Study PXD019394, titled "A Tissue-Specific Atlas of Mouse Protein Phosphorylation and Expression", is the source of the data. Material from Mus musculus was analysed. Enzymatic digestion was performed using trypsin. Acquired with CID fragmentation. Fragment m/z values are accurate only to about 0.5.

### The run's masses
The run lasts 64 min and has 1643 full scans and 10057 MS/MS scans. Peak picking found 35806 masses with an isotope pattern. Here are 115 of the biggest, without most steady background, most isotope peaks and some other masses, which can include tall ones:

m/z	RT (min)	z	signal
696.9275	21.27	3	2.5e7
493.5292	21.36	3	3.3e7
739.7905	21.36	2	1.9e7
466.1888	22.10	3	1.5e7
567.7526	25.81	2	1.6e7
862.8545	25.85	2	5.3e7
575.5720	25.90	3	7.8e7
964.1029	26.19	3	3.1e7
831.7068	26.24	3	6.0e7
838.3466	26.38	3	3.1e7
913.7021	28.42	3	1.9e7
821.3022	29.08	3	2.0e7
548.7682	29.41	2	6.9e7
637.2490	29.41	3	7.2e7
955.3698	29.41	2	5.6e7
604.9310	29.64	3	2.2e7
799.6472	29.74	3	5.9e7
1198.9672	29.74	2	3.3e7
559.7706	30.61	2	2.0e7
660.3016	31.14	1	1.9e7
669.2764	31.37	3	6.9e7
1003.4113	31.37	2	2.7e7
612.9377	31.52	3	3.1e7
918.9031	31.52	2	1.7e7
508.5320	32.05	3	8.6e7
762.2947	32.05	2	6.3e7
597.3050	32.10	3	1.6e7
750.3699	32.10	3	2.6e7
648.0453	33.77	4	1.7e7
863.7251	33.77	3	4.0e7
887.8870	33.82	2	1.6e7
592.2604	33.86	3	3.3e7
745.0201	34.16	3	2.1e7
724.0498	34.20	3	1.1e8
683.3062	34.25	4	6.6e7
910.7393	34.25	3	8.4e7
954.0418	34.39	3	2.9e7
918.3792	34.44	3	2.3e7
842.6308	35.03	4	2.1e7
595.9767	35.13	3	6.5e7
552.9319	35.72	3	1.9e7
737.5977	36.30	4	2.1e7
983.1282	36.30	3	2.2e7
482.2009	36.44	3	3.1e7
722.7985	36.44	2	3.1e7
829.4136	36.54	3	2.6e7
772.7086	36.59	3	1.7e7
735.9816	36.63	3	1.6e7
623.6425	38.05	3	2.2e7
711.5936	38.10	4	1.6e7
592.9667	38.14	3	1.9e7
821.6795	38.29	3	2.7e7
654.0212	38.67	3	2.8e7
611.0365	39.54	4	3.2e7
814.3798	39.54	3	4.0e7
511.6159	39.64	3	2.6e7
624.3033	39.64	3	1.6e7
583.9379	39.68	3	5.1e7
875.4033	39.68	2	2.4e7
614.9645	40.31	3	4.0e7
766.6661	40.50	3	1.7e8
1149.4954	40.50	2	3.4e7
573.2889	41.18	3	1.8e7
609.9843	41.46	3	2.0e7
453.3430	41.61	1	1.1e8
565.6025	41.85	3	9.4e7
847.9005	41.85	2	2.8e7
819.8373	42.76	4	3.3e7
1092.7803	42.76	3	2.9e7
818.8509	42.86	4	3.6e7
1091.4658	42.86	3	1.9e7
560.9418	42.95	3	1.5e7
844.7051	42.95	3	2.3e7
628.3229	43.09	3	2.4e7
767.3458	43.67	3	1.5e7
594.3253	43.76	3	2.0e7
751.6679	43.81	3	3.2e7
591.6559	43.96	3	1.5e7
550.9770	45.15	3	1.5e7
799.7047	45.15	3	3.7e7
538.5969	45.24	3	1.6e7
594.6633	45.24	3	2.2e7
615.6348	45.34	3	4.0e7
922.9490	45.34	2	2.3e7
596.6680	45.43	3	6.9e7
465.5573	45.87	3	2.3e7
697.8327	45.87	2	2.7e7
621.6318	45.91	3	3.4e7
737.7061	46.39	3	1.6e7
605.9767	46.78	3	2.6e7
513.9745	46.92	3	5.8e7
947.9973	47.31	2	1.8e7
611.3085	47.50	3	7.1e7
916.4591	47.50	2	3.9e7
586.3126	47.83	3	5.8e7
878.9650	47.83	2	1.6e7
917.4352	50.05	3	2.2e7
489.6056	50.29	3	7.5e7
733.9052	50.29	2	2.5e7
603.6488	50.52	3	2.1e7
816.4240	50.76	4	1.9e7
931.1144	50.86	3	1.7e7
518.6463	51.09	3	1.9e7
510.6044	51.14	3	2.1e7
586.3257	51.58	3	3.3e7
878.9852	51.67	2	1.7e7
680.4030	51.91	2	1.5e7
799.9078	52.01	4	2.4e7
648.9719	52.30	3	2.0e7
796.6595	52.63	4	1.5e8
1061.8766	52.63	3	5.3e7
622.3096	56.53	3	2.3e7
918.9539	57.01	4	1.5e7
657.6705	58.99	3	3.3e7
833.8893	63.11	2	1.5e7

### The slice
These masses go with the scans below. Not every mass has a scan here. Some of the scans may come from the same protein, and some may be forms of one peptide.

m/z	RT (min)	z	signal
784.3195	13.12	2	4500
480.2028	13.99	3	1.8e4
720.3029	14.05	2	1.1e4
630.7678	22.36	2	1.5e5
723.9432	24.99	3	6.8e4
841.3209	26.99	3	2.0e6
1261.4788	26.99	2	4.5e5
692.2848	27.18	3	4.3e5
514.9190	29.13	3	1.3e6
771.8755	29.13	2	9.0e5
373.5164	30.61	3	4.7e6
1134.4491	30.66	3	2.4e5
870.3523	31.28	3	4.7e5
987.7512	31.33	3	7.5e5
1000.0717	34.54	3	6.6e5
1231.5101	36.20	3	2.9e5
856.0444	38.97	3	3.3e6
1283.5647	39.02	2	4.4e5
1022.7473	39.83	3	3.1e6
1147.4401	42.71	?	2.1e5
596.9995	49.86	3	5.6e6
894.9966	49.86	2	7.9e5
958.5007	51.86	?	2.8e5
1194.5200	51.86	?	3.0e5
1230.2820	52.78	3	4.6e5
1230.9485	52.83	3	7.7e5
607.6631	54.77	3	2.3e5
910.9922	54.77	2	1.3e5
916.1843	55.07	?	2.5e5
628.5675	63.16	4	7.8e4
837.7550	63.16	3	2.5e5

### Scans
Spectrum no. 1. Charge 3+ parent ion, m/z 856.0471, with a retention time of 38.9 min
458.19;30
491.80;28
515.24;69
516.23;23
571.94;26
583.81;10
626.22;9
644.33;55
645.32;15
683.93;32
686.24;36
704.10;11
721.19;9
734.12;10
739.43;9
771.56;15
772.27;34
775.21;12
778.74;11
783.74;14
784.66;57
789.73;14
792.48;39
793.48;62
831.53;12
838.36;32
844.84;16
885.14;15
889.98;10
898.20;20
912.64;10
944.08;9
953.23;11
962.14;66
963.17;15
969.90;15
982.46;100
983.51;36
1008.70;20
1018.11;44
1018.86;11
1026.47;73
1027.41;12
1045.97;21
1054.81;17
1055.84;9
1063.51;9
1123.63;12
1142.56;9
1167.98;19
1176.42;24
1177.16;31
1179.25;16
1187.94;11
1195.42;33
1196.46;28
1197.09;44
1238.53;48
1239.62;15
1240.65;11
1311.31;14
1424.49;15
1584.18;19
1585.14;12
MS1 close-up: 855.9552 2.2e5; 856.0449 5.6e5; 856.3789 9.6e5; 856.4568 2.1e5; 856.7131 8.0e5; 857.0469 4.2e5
Rank 1: TLC[Carbamidomethyl]GKYDEDIDNC[Carbamidomethyl]PLQEGPGER
Estimated probability: 99%
Source protein: Cystatin-12 (Cst12, Q9DAN8)
Peak identities: y4+ = 458.19, y9++ = 491.80, y5+ = 515.24, y5+ M+1 = 516.23, y10++ = 571.94, y6-H2O+ = 626.22, y6+ = 644.33, y6+ M+1 = 645.32, y12++ = 686.24, y7+ = 772.27, b13-H2O++ = 783.74, y20+++ = 784.66, b7+ = 838.36, b15++ = 898.20, b16++ = 962.14, y9+ = 982.46, y9+ M+1 = 983.51, b17++ = 1026.47, b18-H2O++ = 1045.97, b18++ = 1054.81, y10+ = 1142.56, y20++ = 1176.42, b21-NH3++ or b21-H2O++ = 1187.94, b10+ = 1195.42, b12+ = 1424.49

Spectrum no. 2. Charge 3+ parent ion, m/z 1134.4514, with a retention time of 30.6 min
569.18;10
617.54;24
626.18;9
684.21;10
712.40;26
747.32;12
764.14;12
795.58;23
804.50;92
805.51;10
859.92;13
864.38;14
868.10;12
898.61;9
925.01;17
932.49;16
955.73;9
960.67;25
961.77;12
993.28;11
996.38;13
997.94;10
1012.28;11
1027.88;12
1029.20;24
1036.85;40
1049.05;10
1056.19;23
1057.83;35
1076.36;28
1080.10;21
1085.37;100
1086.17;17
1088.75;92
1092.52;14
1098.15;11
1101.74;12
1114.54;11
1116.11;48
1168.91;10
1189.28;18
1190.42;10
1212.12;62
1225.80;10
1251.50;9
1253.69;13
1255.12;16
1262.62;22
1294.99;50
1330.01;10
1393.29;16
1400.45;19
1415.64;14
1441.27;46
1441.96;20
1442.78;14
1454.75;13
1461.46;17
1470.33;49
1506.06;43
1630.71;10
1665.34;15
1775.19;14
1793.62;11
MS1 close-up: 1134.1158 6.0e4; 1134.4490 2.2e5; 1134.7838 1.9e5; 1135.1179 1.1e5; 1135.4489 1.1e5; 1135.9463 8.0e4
Rank 1: ETC[Carbamidomethyl]AGPC[Carbamidomethyl]TTSC[Carbamidomethyl]PSQQQPSGDNGSEGFC[Carbamidomethyl]THSR at M+1
Estimated probability: 99%
Source protein: Dynein axonemal assembly factor 1 (Dnaaf1, Q9D2H9)
Peak identities: y13++ = 712.40, y15++ = 804.50, y7+ = 864.38, y17++ = 932.49, y8+ = 993.28, y18++ = 996.38, y29+++ = 1057.83, y20++ = 1088.75, y21++ = 1168.91, y22++ = 1212.12, y11+ = 1251.50, y23-H2O++ = 1253.69, y23++ = 1262.62, y25++ = 1393.29, y26++ = 1441.27, y27++ = 1470.33, y28++ = 1506.06, b16+ = 1793.62

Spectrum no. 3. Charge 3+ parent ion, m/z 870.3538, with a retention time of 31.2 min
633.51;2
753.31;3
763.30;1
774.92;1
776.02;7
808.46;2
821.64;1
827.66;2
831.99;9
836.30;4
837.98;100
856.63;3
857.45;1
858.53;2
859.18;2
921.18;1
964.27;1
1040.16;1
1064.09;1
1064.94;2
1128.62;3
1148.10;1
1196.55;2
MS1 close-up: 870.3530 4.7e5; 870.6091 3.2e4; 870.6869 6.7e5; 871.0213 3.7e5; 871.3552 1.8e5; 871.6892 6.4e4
Rank 1: GES[Phospho]ESEAKGEMETEAKGESESEAK
Estimated probability: 75%
Alternatives: GESES[Phospho]EAKGEMETEAKGESESEAK 10%
Source protein: Germ cell nuclear acidic protein (Gcna, A0A1D9BZF0)
Peak identities under the best match: y12++ = 633.51, y22-H3PO4+++ = 776.02, y8+ = 836.30, p-H3PO4+++ = 837.98, y16++ = 856.63, y21++ = 1128.62, b22++ = 1196.55

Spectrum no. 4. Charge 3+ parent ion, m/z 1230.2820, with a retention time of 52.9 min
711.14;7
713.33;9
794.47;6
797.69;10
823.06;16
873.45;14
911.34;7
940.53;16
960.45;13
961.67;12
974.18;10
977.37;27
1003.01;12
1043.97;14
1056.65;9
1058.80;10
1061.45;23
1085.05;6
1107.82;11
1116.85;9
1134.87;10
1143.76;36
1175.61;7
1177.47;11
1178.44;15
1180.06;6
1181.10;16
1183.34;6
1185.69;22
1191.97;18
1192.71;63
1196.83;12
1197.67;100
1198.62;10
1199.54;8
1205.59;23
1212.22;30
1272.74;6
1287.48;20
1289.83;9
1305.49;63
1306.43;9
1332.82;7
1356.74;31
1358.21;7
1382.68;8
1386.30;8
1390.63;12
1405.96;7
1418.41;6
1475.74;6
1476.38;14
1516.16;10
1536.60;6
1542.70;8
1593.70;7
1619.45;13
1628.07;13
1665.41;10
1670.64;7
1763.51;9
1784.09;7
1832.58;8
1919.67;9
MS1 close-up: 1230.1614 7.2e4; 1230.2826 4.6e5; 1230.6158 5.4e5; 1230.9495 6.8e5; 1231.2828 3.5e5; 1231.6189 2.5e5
Rank 1: LKEQLNHNPSPS[Phospho]SVVFVQEGLPFSTPQVDSSIK
Estimated probability: 40%
Alternatives: LKEQLNHNPS[Phospho]PSSVVFVQEGLPFSTPQVDSSIK 35%; LKEQLNHNPSPSS[Phospho]VVFVQEGLPFSTPQVDSSIK 10%
Source protein: Heat shock factor protein 5 (Hsf5, Q5ND04)
Peak identities under the best match: b12++ = 713.33, y8+ = 873.45, b8-NH3+ = 960.45, y9+ = 974.18, b8+ = 977.37, y10+ = 1061.45, b19++ = 1107.82, b21-H3PO4++ or b31+++ = 1143.76, b22-H3PO4++ = 1191.97, b21++ or y32+++ = 1192.71, p-H3PO4+++ = 1197.67, y12-H2O+ = 1287.48, y12+ = 1305.49, y12+ M+1 = 1306.43, y25++ = 1356.74, b24++ = 1358.21, y13+ = 1418.41, y14+ = 1475.74, b14-H2O+ = 1593.70, b29-H2O++ = 1619.45, b29++ = 1628.07

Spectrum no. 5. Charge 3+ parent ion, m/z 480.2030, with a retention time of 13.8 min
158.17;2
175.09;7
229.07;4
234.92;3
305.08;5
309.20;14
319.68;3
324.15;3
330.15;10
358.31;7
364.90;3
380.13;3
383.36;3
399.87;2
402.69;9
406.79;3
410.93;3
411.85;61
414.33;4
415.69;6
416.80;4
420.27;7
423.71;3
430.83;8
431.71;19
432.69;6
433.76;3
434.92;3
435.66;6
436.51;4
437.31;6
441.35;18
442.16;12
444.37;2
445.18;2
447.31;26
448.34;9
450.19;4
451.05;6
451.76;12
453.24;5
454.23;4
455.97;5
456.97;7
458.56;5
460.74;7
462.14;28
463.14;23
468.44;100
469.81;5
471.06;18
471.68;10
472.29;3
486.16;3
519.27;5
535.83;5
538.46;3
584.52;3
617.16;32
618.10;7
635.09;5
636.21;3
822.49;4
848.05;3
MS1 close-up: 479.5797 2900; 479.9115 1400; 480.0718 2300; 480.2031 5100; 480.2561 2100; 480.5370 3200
Rank 1: S[Phospho]HGSPAPSTSSTSR
Estimated probability: 70%
Alternatives: SHGS[Phospho]PAPSTSSTSR 20%
Source protein: Dual specificity calcium/calmodulin-dependent 3',5'-cyclic nucleotide phosphodiesterase 1C (Pde1c, Q64338)
Peak identities under the best match: y1+ = 175.09, b2+ = 305.08, b9-H3PO4++ or y8-H2O++ = 402.69, y8++ = 411.85, y9++ = 447.31, y4+ = 450.19, b9++ = 451.76, b6+ = 617.16, b6+ M+1 = 618.10, y8+ = 822.49

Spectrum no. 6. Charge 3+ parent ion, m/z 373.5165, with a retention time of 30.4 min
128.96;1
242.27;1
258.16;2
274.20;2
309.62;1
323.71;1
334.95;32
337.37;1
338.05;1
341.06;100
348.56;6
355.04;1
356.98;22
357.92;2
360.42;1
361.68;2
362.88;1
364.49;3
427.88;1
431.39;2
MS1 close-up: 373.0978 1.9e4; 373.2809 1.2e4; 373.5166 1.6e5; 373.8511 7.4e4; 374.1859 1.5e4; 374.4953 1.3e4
Rank 1: TRTFS[Phospho]ATVR
Estimated probability: 55%
Alternatives: TRT[Phospho]FSATVR 30%; TRTFSAT[Phospho]VR 5%; T[Phospho]RTFSATVR 5%
Source protein: Calcium-regulated heat stable protein 1 (Carhsp1, Q9CR86)
Peak identities under the best match: p-H3PO4+++ = 341.06, y3-H2O+ = 356.98, y3-H2O+ M+1 = 357.92, y7++ = 431.39

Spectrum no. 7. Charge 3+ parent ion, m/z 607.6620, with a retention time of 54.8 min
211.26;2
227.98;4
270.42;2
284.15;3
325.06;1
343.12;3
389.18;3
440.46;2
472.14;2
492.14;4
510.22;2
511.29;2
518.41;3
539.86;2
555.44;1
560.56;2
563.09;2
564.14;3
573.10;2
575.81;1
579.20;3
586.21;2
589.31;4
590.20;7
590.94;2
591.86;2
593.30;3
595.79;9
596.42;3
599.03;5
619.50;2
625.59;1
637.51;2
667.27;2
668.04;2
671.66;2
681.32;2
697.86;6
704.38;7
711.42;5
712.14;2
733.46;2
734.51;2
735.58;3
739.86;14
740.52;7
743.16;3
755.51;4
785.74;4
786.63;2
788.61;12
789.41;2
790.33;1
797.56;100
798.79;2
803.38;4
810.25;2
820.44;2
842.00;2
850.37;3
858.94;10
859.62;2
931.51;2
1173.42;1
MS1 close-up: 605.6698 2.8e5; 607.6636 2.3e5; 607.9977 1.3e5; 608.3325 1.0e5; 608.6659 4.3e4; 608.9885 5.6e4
Rank 1: NLDGTLGYLLDKETLR
Estimated probability: 85%
Alternatives: something else 15%
Source protein: Protein zer-1 homolog (Zer1, Q80ZJ6)
Peak identities: b2+ = 227.98, b3+ = 343.12, y3+ = 389.18, y4+ = 518.41, y10-NH3++ or y10-H2O++ = 595.79, y12++ = 711.42, y13++ = 739.86, y14-H2O++ = 788.61, y14++ = 797.56

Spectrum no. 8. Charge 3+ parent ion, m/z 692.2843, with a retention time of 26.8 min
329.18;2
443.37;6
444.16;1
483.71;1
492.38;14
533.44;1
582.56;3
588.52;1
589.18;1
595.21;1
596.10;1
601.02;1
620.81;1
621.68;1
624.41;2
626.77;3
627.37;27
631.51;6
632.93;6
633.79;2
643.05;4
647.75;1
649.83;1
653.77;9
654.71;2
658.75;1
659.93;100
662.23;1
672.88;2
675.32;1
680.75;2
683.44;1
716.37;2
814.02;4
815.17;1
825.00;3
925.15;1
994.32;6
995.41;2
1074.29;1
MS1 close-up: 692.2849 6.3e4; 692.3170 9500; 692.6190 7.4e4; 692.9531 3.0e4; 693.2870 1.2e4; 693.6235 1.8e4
Rank 1: GFSGQRT[Phospho]PT[Phospho]PPRHS[Phospho]PGR
Estimated probability: 55%
Alternatives: GFS[Phospho]GQRTPT[Phospho]PPRHS[Phospho]PGR 40%
Source protein: Rootletin (Crocc, Q8CJ40)
Peak identities under the best match: y8++ = 492.38, y10++ = 631.51, p-H3PO4+++ = 659.93, b7+ = 814.02, b7+ M+1 = 815.17, b14-H3PO4++ = 825.00, b9-H3PO4+ = 994.32, b9-H3PO4+ M+1 = 995.41

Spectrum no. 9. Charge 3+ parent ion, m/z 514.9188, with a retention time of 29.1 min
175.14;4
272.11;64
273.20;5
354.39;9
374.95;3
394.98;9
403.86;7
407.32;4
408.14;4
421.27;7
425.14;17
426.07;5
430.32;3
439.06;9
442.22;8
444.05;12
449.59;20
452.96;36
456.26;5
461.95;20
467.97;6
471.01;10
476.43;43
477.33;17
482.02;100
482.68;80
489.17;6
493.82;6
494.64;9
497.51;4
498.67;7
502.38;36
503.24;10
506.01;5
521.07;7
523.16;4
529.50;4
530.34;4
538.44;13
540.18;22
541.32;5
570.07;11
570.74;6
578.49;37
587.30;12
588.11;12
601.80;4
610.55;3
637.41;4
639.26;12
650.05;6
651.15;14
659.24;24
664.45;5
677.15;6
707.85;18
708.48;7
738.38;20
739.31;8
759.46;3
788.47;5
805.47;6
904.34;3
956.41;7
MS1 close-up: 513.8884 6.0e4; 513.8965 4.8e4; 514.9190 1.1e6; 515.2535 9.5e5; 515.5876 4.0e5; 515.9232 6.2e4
Rank 1: KLNS[Phospho]PGKVVTS[Phospho]PR
Estimated probability: 98%
Source protein: ATPase family AAA domain-containing protein 5 (Atad5, Q4QY64)
Peak identities: y1+ = 175.14, y2+ = 272.11, b7-H3PO4++ = 354.39, b8-H3PO4++ = 403.86, y3+ = 439.06, y4-H3PO4+ = 442.22, b8-H2O++ or b8-NH3++ = 444.05, b8++ = 452.96, y9-H3PO4++ or y8++ = 461.95, p-H3PO4+++ = 482.02, b9++ = 502.38, y4+ = 540.18, b11-H3PO4++ = 587.30, y5+ = 639.26, y11++ = 651.15, b6-H2O+ or y12-H3PO4++ = 659.24, b6+ = 677.15, y12++ = 707.85, y6+ = 738.38, y6+ M+1 = 739.31, b7+ = 805.47, b8+ = 904.34

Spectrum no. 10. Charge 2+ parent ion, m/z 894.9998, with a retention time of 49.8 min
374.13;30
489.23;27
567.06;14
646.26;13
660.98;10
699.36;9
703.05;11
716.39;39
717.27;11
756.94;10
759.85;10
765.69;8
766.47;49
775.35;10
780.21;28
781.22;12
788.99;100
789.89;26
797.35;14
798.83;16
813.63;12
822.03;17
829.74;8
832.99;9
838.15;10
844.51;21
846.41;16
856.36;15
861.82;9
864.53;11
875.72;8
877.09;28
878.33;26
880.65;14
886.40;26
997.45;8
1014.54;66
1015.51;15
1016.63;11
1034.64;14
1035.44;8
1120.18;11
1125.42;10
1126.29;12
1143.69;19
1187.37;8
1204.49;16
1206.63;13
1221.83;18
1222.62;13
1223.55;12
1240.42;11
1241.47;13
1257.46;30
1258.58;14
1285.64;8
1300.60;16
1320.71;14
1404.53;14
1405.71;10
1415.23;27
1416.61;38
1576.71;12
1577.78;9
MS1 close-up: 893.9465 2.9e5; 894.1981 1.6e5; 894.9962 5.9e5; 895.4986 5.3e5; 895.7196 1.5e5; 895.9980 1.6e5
Rank 1: VITAFNEGLKNLDNLK
Estimated probability: 99%
Source protein: Hemoglobin subunit beta-2 (Hbb-b2, P02089) (or a close relative)
Peak identities: y3+ = 374.13, y4+ = 489.23, b6+ = 646.26, y12++ = 703.05, y6+ = 716.39, y6+ M+1 = 717.27, b7+ = 775.35, y14++ = 788.99, y7+ = 844.51, y9-NH3+ = 997.45, y9+ = 1014.54, y9+ M+1 = 1015.51, y10+ = 1143.69, y11+ = 1257.46, y11+ M+1 = 1258.58, b12+ = 1300.60, y12+ = 1404.53, y12+ M+1 = 1405.71, y14+ = 1576.71, y14+ M+1 = 1577.78

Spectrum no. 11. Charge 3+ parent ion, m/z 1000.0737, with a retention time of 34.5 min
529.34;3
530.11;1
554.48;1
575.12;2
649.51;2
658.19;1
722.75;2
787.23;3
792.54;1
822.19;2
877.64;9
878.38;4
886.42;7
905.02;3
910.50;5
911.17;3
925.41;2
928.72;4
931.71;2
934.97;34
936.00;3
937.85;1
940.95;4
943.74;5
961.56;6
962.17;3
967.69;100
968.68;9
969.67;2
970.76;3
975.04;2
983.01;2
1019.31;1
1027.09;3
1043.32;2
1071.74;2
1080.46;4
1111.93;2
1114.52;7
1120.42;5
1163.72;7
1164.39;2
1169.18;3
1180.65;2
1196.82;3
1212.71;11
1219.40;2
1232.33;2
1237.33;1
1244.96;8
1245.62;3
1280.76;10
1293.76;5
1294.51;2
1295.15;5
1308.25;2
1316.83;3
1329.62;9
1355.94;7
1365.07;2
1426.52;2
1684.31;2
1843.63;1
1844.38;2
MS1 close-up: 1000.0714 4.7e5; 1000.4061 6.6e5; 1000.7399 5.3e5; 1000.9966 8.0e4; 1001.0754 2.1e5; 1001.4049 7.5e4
Rank 1: GLVAAYSGES[Phospho]DS[Phospho]EEEQERGGPEREEK
Estimated probability: 75%
Alternatives: GLVAAYS[Phospho]GESDS[Phospho]EEEQERGGPEREEK 20%
Source protein: RNA-binding protein 10 (Rbm10, Q99KG3)
Peak identities under the best match: y9++ = 529.34, y23-H3PO4+++ = 877.64, y23+++ = 910.50, y15++ = 934.97, p-H3PO4+++ = 967.69, y17-H3PO4++ = 1027.09, y20-H3PO4++ = 1163.72, y19++ = 1169.18, y20++ = 1212.71, y21-H3PO4++ = 1244.96, y22-H3PO4++ = 1280.76, y22++ = 1329.62, y23++ = 1365.07, b17-H3PO4+ = 1843.63

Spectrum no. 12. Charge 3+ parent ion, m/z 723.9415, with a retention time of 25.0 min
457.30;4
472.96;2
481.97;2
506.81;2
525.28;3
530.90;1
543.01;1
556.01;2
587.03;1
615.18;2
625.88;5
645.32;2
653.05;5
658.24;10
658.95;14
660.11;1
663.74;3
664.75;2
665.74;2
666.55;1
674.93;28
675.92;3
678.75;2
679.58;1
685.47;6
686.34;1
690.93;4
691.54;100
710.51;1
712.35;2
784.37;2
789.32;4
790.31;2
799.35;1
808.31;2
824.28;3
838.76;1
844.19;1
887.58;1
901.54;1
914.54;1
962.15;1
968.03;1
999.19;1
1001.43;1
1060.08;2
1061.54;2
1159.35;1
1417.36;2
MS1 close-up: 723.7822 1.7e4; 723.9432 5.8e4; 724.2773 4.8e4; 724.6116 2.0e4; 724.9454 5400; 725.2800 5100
Rank 1: SRS[Phospho]TC[Carbamidomethyl]GDSEVEEES[Phospho]PGKR
Estimated probability: 40%
Alternatives: S[Phospho]RSTC[Carbamidomethyl]GDSEVEEES[Phospho]PGKR 35%; SRST[Phospho]C[Carbamidomethyl]GDSEVEEES[Phospho]PGKR 15%
Source protein: Bromodomain-containing protein 1 (Brd1, G5E8P1)
Peak identities under the best match: y11++ = 663.74, p-H3PO4+++ = 691.54, y7-H3PO4+ = 784.37

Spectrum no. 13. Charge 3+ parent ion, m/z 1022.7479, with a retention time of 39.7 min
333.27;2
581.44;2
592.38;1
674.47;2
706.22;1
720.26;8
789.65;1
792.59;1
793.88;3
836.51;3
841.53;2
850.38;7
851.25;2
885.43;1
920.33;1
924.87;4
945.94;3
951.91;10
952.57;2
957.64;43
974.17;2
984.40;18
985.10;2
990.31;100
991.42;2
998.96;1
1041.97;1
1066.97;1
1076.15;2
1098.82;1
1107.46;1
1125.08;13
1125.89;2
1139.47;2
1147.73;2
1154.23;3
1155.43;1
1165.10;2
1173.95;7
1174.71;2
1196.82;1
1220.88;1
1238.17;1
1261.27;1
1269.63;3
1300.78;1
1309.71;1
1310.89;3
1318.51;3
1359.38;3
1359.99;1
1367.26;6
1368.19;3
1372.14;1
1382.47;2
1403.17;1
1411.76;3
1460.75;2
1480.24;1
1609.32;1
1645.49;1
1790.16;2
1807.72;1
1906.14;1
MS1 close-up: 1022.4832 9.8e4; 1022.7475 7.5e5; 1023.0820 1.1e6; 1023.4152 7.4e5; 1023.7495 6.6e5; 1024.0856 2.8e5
Rank 1: none found

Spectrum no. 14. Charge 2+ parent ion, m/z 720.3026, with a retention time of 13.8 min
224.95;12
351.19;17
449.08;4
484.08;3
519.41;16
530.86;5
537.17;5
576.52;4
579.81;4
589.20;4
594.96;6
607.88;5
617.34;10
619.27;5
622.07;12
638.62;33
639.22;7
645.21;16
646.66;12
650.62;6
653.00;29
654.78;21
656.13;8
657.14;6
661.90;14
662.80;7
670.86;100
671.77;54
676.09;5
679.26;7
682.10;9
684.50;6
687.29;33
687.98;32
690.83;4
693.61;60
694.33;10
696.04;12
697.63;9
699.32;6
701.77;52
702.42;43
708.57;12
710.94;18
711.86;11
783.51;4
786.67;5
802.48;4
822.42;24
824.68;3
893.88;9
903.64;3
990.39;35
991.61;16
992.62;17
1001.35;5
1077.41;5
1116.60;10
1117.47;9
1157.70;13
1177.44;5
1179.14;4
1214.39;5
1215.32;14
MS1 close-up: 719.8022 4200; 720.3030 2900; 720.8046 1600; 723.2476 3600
Rank 1: SHGS[Phospho]PAPSTSSTSR at M+1
Estimated probability: 98%
Source protein: Dual specificity calcium/calmodulin-dependent 3',5'-cyclic nucleotide phosphodiesterase 1C (Pde1c, Q64338)
Peak identities: b2+ = 224.95, b4-H3PO4+ = 351.19, b4+ = 449.08, b6-H3PO4+ or y5-H2O+ = 519.41, y5+ = 537.17, a6+ = 589.20, y12++ = 607.88, b6+ = 617.34, y6+ = 638.62, p-H3PO4++ = 670.86, p-H2O++ = 710.94, y8+ = 822.42, y10+ = 990.39, y12-H3PO4+ = 1116.60, y11+ = 1157.70, b12+ = 1177.44, y12+ = 1214.39

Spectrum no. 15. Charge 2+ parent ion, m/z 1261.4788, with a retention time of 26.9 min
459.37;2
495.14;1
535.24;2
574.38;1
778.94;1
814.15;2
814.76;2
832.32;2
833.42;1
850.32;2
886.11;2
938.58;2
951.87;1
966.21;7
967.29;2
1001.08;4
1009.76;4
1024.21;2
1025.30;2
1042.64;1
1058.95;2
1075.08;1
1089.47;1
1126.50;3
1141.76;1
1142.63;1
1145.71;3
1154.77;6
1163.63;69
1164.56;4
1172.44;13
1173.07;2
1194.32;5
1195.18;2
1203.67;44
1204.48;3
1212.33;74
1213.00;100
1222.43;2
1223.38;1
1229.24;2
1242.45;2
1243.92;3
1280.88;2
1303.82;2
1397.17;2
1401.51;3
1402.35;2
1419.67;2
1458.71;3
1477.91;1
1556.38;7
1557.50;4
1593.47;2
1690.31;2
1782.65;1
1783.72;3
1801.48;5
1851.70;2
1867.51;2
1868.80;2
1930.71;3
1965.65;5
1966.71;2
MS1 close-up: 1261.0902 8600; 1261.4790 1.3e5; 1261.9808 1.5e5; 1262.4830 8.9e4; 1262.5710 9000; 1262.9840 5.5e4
Rank 1: [Gln->pyro-Glu]-QKS[Phospho]DAEEDGVTGS[Phospho]QDEEDSKPK
Estimated probability: 95%
Source protein: Calnexin (Canx, P35564)
Peak identities: b5-H3PO4+ = 495.14, b8+ = 966.21, b8+ M+1 = 967.29, b10-H3PO4+ = 1024.21, b10-H3PO4+ M+1 = 1025.30, p-H3PO4++ = 1212.33, y13-H3PO4+ = 1401.51, y13-H3PO4+ M+1 = 1402.35, y14-H3PO4+ = 1458.71, y14+ = 1556.38, b15+ = 1690.31, b16-H2O+ = 1801.48, b18-H3PO4+ = 1965.65, b18-H3PO4+ M+1 = 1966.71

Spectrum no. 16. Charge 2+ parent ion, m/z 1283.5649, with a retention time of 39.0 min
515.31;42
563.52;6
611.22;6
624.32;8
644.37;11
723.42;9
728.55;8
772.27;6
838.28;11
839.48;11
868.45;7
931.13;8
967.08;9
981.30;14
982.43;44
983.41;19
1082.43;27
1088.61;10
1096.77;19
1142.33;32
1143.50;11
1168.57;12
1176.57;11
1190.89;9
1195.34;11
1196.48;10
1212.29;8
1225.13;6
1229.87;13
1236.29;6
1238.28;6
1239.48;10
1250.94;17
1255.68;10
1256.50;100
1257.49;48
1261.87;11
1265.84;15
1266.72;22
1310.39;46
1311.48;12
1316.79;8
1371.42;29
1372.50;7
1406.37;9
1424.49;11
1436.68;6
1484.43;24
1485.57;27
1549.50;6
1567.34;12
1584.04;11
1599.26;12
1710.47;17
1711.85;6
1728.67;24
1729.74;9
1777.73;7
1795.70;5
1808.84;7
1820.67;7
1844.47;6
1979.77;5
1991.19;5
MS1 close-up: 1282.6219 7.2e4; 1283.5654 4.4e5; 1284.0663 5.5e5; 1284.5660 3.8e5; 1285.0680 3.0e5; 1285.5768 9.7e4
The same neutral mass as scan 1, in a different charge state and at about the same time. Recurring here: scan 1's b10+, b12+, y5+, y6+, y7+, y9+, y10+ and y20++.
Rank 1: TLC[Carbamidomethyl]GKYDEDIDNC[Carbamidomethyl]PLQEGPGER
Estimated probability: 99%
Source protein: Cystatin-12 (Cst12, Q9DAN8)
Peak identities: y5+ = 515.31, y6+ = 644.37, b6+ = 723.42, y7+ = 772.27, b7+ = 838.28, y8-NH3+ = 868.45, b8+ = 967.08, y9+ = 982.43, y9+ M+1 = 983.41, b9+ = 1082.43, y19++ = 1096.77, y10+ = 1142.33, y10+ M+1 = 1143.50, y20++ = 1176.57, b10+ = 1195.34, b10+ M+1 = 1196.48, y11-H2O+ = 1238.28, y11-NH3+ = 1239.48, y11+ = 1256.50, y11+ M+1 = 1257.49, b11+ = 1310.39, b11+ M+1 = 1311.48, y12+ = 1371.42, y12+ M+1 = 1372.50, b12-H2O+ = 1406.37, b12+ = 1424.49, y13+ = 1484.43, y13+ M+1 = 1485.57, y15+ = 1728.67, y15+ M+1 = 1729.74, b15-NH3+ = 1777.73

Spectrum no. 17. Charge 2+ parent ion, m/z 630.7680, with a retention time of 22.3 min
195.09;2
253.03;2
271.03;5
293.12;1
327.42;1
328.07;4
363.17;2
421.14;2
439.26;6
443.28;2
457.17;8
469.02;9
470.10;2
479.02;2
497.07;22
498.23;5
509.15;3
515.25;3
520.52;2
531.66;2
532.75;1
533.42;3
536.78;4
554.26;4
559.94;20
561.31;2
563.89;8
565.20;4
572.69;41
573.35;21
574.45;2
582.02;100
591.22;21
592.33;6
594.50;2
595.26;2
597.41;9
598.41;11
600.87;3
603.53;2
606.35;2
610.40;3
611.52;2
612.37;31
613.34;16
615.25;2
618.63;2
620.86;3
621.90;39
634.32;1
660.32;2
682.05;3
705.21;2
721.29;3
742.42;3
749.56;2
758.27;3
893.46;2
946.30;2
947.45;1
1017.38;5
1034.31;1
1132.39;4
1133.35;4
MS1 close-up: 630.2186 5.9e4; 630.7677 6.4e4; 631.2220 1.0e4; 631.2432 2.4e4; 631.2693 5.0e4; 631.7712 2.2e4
Rank 1: no confident match

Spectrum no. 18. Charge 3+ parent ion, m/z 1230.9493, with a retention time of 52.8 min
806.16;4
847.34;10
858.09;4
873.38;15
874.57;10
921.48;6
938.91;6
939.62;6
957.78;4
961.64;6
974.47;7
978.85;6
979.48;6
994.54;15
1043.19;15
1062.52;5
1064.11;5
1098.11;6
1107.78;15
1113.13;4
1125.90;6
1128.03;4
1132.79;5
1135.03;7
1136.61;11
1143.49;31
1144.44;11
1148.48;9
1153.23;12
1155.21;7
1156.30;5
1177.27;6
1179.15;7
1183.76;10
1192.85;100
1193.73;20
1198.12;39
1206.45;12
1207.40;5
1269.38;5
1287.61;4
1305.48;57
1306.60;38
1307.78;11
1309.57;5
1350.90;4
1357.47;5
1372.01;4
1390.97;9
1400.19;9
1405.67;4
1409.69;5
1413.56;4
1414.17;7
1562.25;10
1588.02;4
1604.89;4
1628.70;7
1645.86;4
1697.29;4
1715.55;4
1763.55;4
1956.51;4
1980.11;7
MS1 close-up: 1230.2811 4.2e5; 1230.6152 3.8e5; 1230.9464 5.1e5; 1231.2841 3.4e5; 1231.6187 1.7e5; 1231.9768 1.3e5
Rank 1: LKEQLNHNPSPS[Phospho]SVVFVQEGLPFSTPQVDSSIK at M+2
Estimated probability: 15%
Alternatives: LKEQLNHNPSPSS[Phospho]VVFVQEGLPFSTPQVDSSIK at M+2 15%; LKEQLNHN[Deamidated]PS[Phospho]PSSVVFVQEGLPFSTPQVDSSIK at M+1 15%; LKEQLNHNPS[Phospho]PSSVVFVQ[Deamidated]EGLPFSTPQVDSSIK at M+1 15%; something else 40%
Source protein: Heat shock factor protein 5 (Hsf5, Q5ND04), if the peptide is right
Peak identities under the best match: y8+ = 873.38, y8+ M+1 = 874.57, y9+ = 974.47, b18++ = 1043.19, b19++ = 1107.78, y21++ = 1132.79, b21-H3PO4++ or b10-H2O+ = 1143.49, b21-H2O++ = 1183.76, b21++ or y32+++ = 1192.85, p-H3PO4+++ = 1198.12, y12-H2O+ = 1287.61, y12+ = 1305.48, y12+ M+1 = 1306.60, b24-H3PO4++ = 1309.57, b28-NH3++ or b28-H2O++ = 1562.25, y15+ = 1604.89

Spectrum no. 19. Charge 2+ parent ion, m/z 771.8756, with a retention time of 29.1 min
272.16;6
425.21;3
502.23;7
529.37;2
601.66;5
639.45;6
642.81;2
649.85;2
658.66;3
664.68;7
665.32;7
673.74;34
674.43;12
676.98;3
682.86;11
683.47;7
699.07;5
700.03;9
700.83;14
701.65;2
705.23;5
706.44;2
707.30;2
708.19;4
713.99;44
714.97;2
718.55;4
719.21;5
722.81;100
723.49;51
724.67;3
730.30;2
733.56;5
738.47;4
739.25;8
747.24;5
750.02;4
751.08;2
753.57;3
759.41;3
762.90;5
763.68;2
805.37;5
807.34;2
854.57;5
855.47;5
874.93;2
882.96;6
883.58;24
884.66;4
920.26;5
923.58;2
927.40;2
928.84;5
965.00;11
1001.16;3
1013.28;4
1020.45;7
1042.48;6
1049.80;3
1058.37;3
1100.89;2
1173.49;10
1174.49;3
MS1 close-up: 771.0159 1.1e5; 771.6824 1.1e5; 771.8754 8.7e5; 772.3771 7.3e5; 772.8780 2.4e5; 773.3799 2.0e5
The same neutral mass as scan 9, at another charge and at about the same time. The peaks in common include that scan's b7+, y2+, y5+ and y6+.
Rank 1: KLNS[Phospho]PGKVVTS[Phospho]PR
Estimated probability: 95%
Alternatives: KLNS[Phospho]PGKVVT[Phospho]SPR 5%
Source protein: ATPase family AAA domain-containing protein 5 (Atad5, Q4QY64)
Peak identities under the best match: y2+ = 272.16, b4-H3PO4+ = 425.21, y5+ = 639.45, p-H3PO4++ = 722.81, y6+ = 738.47, b7+ = 805.37, y8+ = 923.58, y9+ = 1020.45, b11-H3PO4+ = 1173.49, b11-H3PO4+ M+1 = 1174.49

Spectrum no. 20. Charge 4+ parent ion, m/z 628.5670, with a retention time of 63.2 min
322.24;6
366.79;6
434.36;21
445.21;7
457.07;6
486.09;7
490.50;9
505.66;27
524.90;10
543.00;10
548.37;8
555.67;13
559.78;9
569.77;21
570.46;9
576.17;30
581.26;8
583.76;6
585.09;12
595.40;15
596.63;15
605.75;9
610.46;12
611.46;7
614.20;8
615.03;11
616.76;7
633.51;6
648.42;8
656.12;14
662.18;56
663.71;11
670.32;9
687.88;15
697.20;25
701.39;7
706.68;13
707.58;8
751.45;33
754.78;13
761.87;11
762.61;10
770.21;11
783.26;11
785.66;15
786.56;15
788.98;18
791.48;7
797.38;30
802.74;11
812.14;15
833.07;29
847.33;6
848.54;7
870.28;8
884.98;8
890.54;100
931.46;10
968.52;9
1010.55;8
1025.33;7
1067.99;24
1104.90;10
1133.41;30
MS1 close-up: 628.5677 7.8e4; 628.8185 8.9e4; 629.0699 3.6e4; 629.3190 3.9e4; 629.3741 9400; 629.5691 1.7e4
Rank 1: GVDSSSHQLVQALAEAADVGAQMVK
Estimated probability: 99%
Source protein: Speckle targeted PIP5K1A-regulated poly(A) polymerase (Tut1, Q8R3F9)
Peak identities: y7++ = 366.79, y11++ = 559.78, b11++ = 569.77, y5+ = 576.17, y12++ = 595.40, b12++ = 605.75, y6+ = 633.51, b13++ = 662.18, b7+ = 670.32, y15++ = 751.45, b15++ = 761.87, b16++ = 797.38, b17++ = 833.07, y8+ = 847.33, y17-H2O++ = 848.54, b18++ = 890.54, b20++ = 968.52, b10+ = 1010.55, b23++ = 1133.41

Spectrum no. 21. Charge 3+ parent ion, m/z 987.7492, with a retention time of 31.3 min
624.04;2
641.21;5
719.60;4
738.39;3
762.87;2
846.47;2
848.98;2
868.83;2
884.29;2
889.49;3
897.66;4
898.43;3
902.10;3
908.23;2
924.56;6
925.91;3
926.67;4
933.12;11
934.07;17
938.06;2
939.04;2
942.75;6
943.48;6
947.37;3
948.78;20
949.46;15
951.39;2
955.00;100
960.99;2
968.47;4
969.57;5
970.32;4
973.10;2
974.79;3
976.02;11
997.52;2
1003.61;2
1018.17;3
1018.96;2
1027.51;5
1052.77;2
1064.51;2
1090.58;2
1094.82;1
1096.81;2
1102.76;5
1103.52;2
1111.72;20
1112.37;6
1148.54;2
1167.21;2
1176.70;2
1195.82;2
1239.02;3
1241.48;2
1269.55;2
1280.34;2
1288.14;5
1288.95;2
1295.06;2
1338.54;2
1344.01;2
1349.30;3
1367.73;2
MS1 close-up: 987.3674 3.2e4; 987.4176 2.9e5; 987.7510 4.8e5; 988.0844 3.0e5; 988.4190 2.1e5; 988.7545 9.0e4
Rank 1: AGEKGES[Phospho]PAC[Carbamidomethyl]SDHESGNAVASTSTAGFQK at M+1
Estimated probability: 70%
Alternatives: AGEKGES[Phospho]PAC[Carbamidomethyl]SDHESGN[Deamidated]AVASTSTAGFQK 25%
Source protein: MCG1035416 (mCG_1035416, A0ABJ3HKR0)
Peak identities under the best match: b14-H3PO4++ = 719.60, b15-H3PO4++ = 762.87, y17++ = 846.47, b18++ = 933.12, p-H3PO4+++ = 955.00, y20++ = 1027.51, y22++ = 1111.72, y25-H3PO4++ = 1239.02, b12+ = 1269.55, y25++ = 1288.14

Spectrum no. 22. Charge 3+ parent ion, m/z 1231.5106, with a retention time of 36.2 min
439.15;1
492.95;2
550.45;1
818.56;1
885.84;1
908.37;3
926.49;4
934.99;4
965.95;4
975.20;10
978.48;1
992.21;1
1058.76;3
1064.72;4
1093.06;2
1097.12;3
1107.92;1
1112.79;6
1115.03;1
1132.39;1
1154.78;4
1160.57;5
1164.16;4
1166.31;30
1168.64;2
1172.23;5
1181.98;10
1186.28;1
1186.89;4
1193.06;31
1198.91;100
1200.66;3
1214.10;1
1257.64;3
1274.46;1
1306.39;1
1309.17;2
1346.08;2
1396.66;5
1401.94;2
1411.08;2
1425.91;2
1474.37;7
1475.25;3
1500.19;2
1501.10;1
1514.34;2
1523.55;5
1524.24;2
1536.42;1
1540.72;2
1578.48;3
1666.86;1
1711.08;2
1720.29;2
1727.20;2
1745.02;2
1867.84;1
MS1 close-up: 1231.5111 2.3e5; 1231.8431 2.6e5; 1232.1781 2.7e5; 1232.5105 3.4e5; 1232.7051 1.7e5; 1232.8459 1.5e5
Rank 1: SDAEEDGVTGS[Phospho]QDEEDSKPKAEEDEILNRS[Phospho]PR
Estimated probability: 60%
Alternatives: SDAEEDGVT[Phospho]GSQDEEDSKPKAEEDEILNRS[Phospho]PR 15%; SDAEEDGVTGSQDEEDS[Phospho]KPKAEEDEILNRS[Phospho]PR 5%; something else 20%
Source protein: Calnexin (Canx, P35564), if the peptide is right
Peak identities under the best match: y16-H3PO4++ = 926.49, y16-H2O++ = 965.95, y16++ = 975.20, y8+ = 1064.72, b20++ = 1093.06, y18++ = 1097.12, y19-H3PO4++ = 1112.79, y30+++ = 1164.16, b22++ = 1193.06, p-H3PO4+++ = 1198.91, b23++ = 1257.64, y24-H3PO4++ = 1396.66, y26++ = 1523.55

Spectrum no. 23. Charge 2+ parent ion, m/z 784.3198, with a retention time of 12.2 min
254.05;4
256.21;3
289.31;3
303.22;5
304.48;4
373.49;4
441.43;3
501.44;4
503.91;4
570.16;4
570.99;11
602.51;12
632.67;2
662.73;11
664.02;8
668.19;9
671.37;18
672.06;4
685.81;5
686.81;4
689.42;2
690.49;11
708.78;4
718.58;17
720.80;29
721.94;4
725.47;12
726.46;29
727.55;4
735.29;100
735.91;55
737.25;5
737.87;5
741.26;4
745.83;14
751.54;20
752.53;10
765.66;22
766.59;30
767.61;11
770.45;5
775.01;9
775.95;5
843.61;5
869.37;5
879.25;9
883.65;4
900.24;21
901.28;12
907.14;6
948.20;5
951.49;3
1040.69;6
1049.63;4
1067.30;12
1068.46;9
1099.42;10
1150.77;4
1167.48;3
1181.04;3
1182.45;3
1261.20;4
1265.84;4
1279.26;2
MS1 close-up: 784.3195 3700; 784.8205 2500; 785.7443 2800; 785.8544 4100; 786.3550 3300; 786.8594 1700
Rank 1: KC[Carbamidomethyl]PDS[Phospho]PNSGQNQR
Estimated probability: 99%
Source protein: Protein hinderin (Kiaa1328, Q6NZK5)
Peak identities: y2+ = 303.22, b5-H3PO4+ = 570.16, y5+ = 602.51, b5+ = 668.19, y6-H2O+ or y12-H3PO4++ = 671.37, y6+ = 689.42, p-H3PO4++ = 735.29, a6+ = 737.25, b7+ = 879.25, y8+ = 900.24, y8+ M+1 = 901.28, b8-H2O+ = 948.20, y9+ = 1067.30, y9+ M+1 = 1068.46, b11-H3PO4+ = 1167.48, y10+ = 1182.45

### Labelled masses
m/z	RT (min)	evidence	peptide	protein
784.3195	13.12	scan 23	KC[Carbamidomethyl]PDS[Phospho]PNSGQNQR	Kiaa1328
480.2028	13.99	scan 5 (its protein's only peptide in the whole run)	S[Phospho]HGSPAPSTSSTSR (site uncertain)	Pde1c (rests on one peptide)
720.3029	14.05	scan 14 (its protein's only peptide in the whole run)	SHGS[Phospho]PAPSTSSTSR at M+1	Pde1c (rests on one peptide)
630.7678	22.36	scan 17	not assigned	-
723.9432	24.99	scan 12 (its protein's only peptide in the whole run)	SRS[Phospho]TC[Carbamidomethyl]GDSEVEEES[Phospho]PGKR (site uncertain)	Brd1 (rests on one peptide)
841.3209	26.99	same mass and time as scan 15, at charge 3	[Gln->pyro-Glu]-QKS[Phospho]DAEEDGVTGS[Phospho]QDEEDSKPK	Canx
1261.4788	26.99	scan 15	[Gln->pyro-Glu]-QKS[Phospho]DAEEDGVTGS[Phospho]QDEEDSKPK	Canx
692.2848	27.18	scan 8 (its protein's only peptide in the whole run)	GFSGQRT[Phospho]PT[Phospho]PPRHS[Phospho]PGR (site uncertain)	Crocc (rests on one peptide)
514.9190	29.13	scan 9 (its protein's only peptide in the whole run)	KLNS[Phospho]PGKVVTS[Phospho]PR	Atad5 (rests on one peptide)
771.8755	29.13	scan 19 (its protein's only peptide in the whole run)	KLNS[Phospho]PGKVVTS[Phospho]PR (site uncertain)	Atad5 (rests on one peptide)
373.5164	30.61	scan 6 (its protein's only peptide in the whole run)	TRTFS[Phospho]ATVR (site uncertain)	Carhsp1 (rests on one peptide)
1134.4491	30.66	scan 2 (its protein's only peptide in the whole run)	ETC[Carbamidomethyl]AGPC[Carbamidomethyl]TTSC[Carbamidomethyl]PSQQQPSGDNGSEGFC[Carbamidomethyl]THSR at M+1	Dnaaf1 (rests on one peptide)
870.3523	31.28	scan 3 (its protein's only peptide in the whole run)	GES[Phospho]ESEAKGEMETEAKGESESEAK (site uncertain)	Gcna (rests on one peptide)
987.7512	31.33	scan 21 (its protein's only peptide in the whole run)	AGEKGES[Phospho]PAC[Carbamidomethyl]SDHESGNAVASTSTAGFQK at M+1 (uncertain)	MCG1035416 (A0ABJ3HKR0) (rests on one peptide)
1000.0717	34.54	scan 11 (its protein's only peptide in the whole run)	GLVAAYSGES[Phospho]DS[Phospho]EEEQERGGPEREEK (site uncertain)	Rbm10 (rests on one peptide)
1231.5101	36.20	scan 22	SDAEEDGVTGS[Phospho]QDEEDSKPKAEEDEILNRS[Phospho]PR (uncertain)	Canx, if the peptide is right
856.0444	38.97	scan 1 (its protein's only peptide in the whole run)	TLC[Carbamidomethyl]GKYDEDIDNC[Carbamidomethyl]PLQEGPGER	Cst12 (rests on one peptide)
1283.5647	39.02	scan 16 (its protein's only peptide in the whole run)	TLC[Carbamidomethyl]GKYDEDIDNC[Carbamidomethyl]PLQEGPGER	Cst12 (rests on one peptide)
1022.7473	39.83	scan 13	not assigned	-
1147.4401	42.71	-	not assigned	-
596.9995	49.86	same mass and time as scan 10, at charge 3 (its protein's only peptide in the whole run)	VITAFNEGLKNLDNLK	Hbb-b2 (or a close relative) (rests on one peptide)
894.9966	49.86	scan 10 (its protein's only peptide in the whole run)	VITAFNEGLKNLDNLK	Hbb-b2 (or a close relative) (rests on one peptide)
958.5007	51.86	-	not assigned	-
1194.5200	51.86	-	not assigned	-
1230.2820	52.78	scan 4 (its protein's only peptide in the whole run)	LKEQLNHNPSPS[Phospho]SVVFVQEGLPFSTPQVDSSIK (site uncertain)	Hsf5 (rests on one peptide)
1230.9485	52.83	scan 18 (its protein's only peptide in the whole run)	LKEQLNHNPSPS[Phospho]SVVFVQEGLPFSTPQVDSSIK at M+2 (only a guess)	Hsf5, if the peptide is right (rests on one peptide)
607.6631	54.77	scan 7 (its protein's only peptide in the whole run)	NLDGTLGYLLDKETLR	Zer1 (rests on one peptide)
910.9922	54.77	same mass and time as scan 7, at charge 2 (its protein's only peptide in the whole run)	NLDGTLGYLLDKETLR	Zer1 (rests on one peptide)
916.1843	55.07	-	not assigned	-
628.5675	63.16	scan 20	GVDSSSHQLVQALAEAADVGAQMVK	Tut1
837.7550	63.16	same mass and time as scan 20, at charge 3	GVDSSSHQLVQALAEAADVGAQMVK	Tut1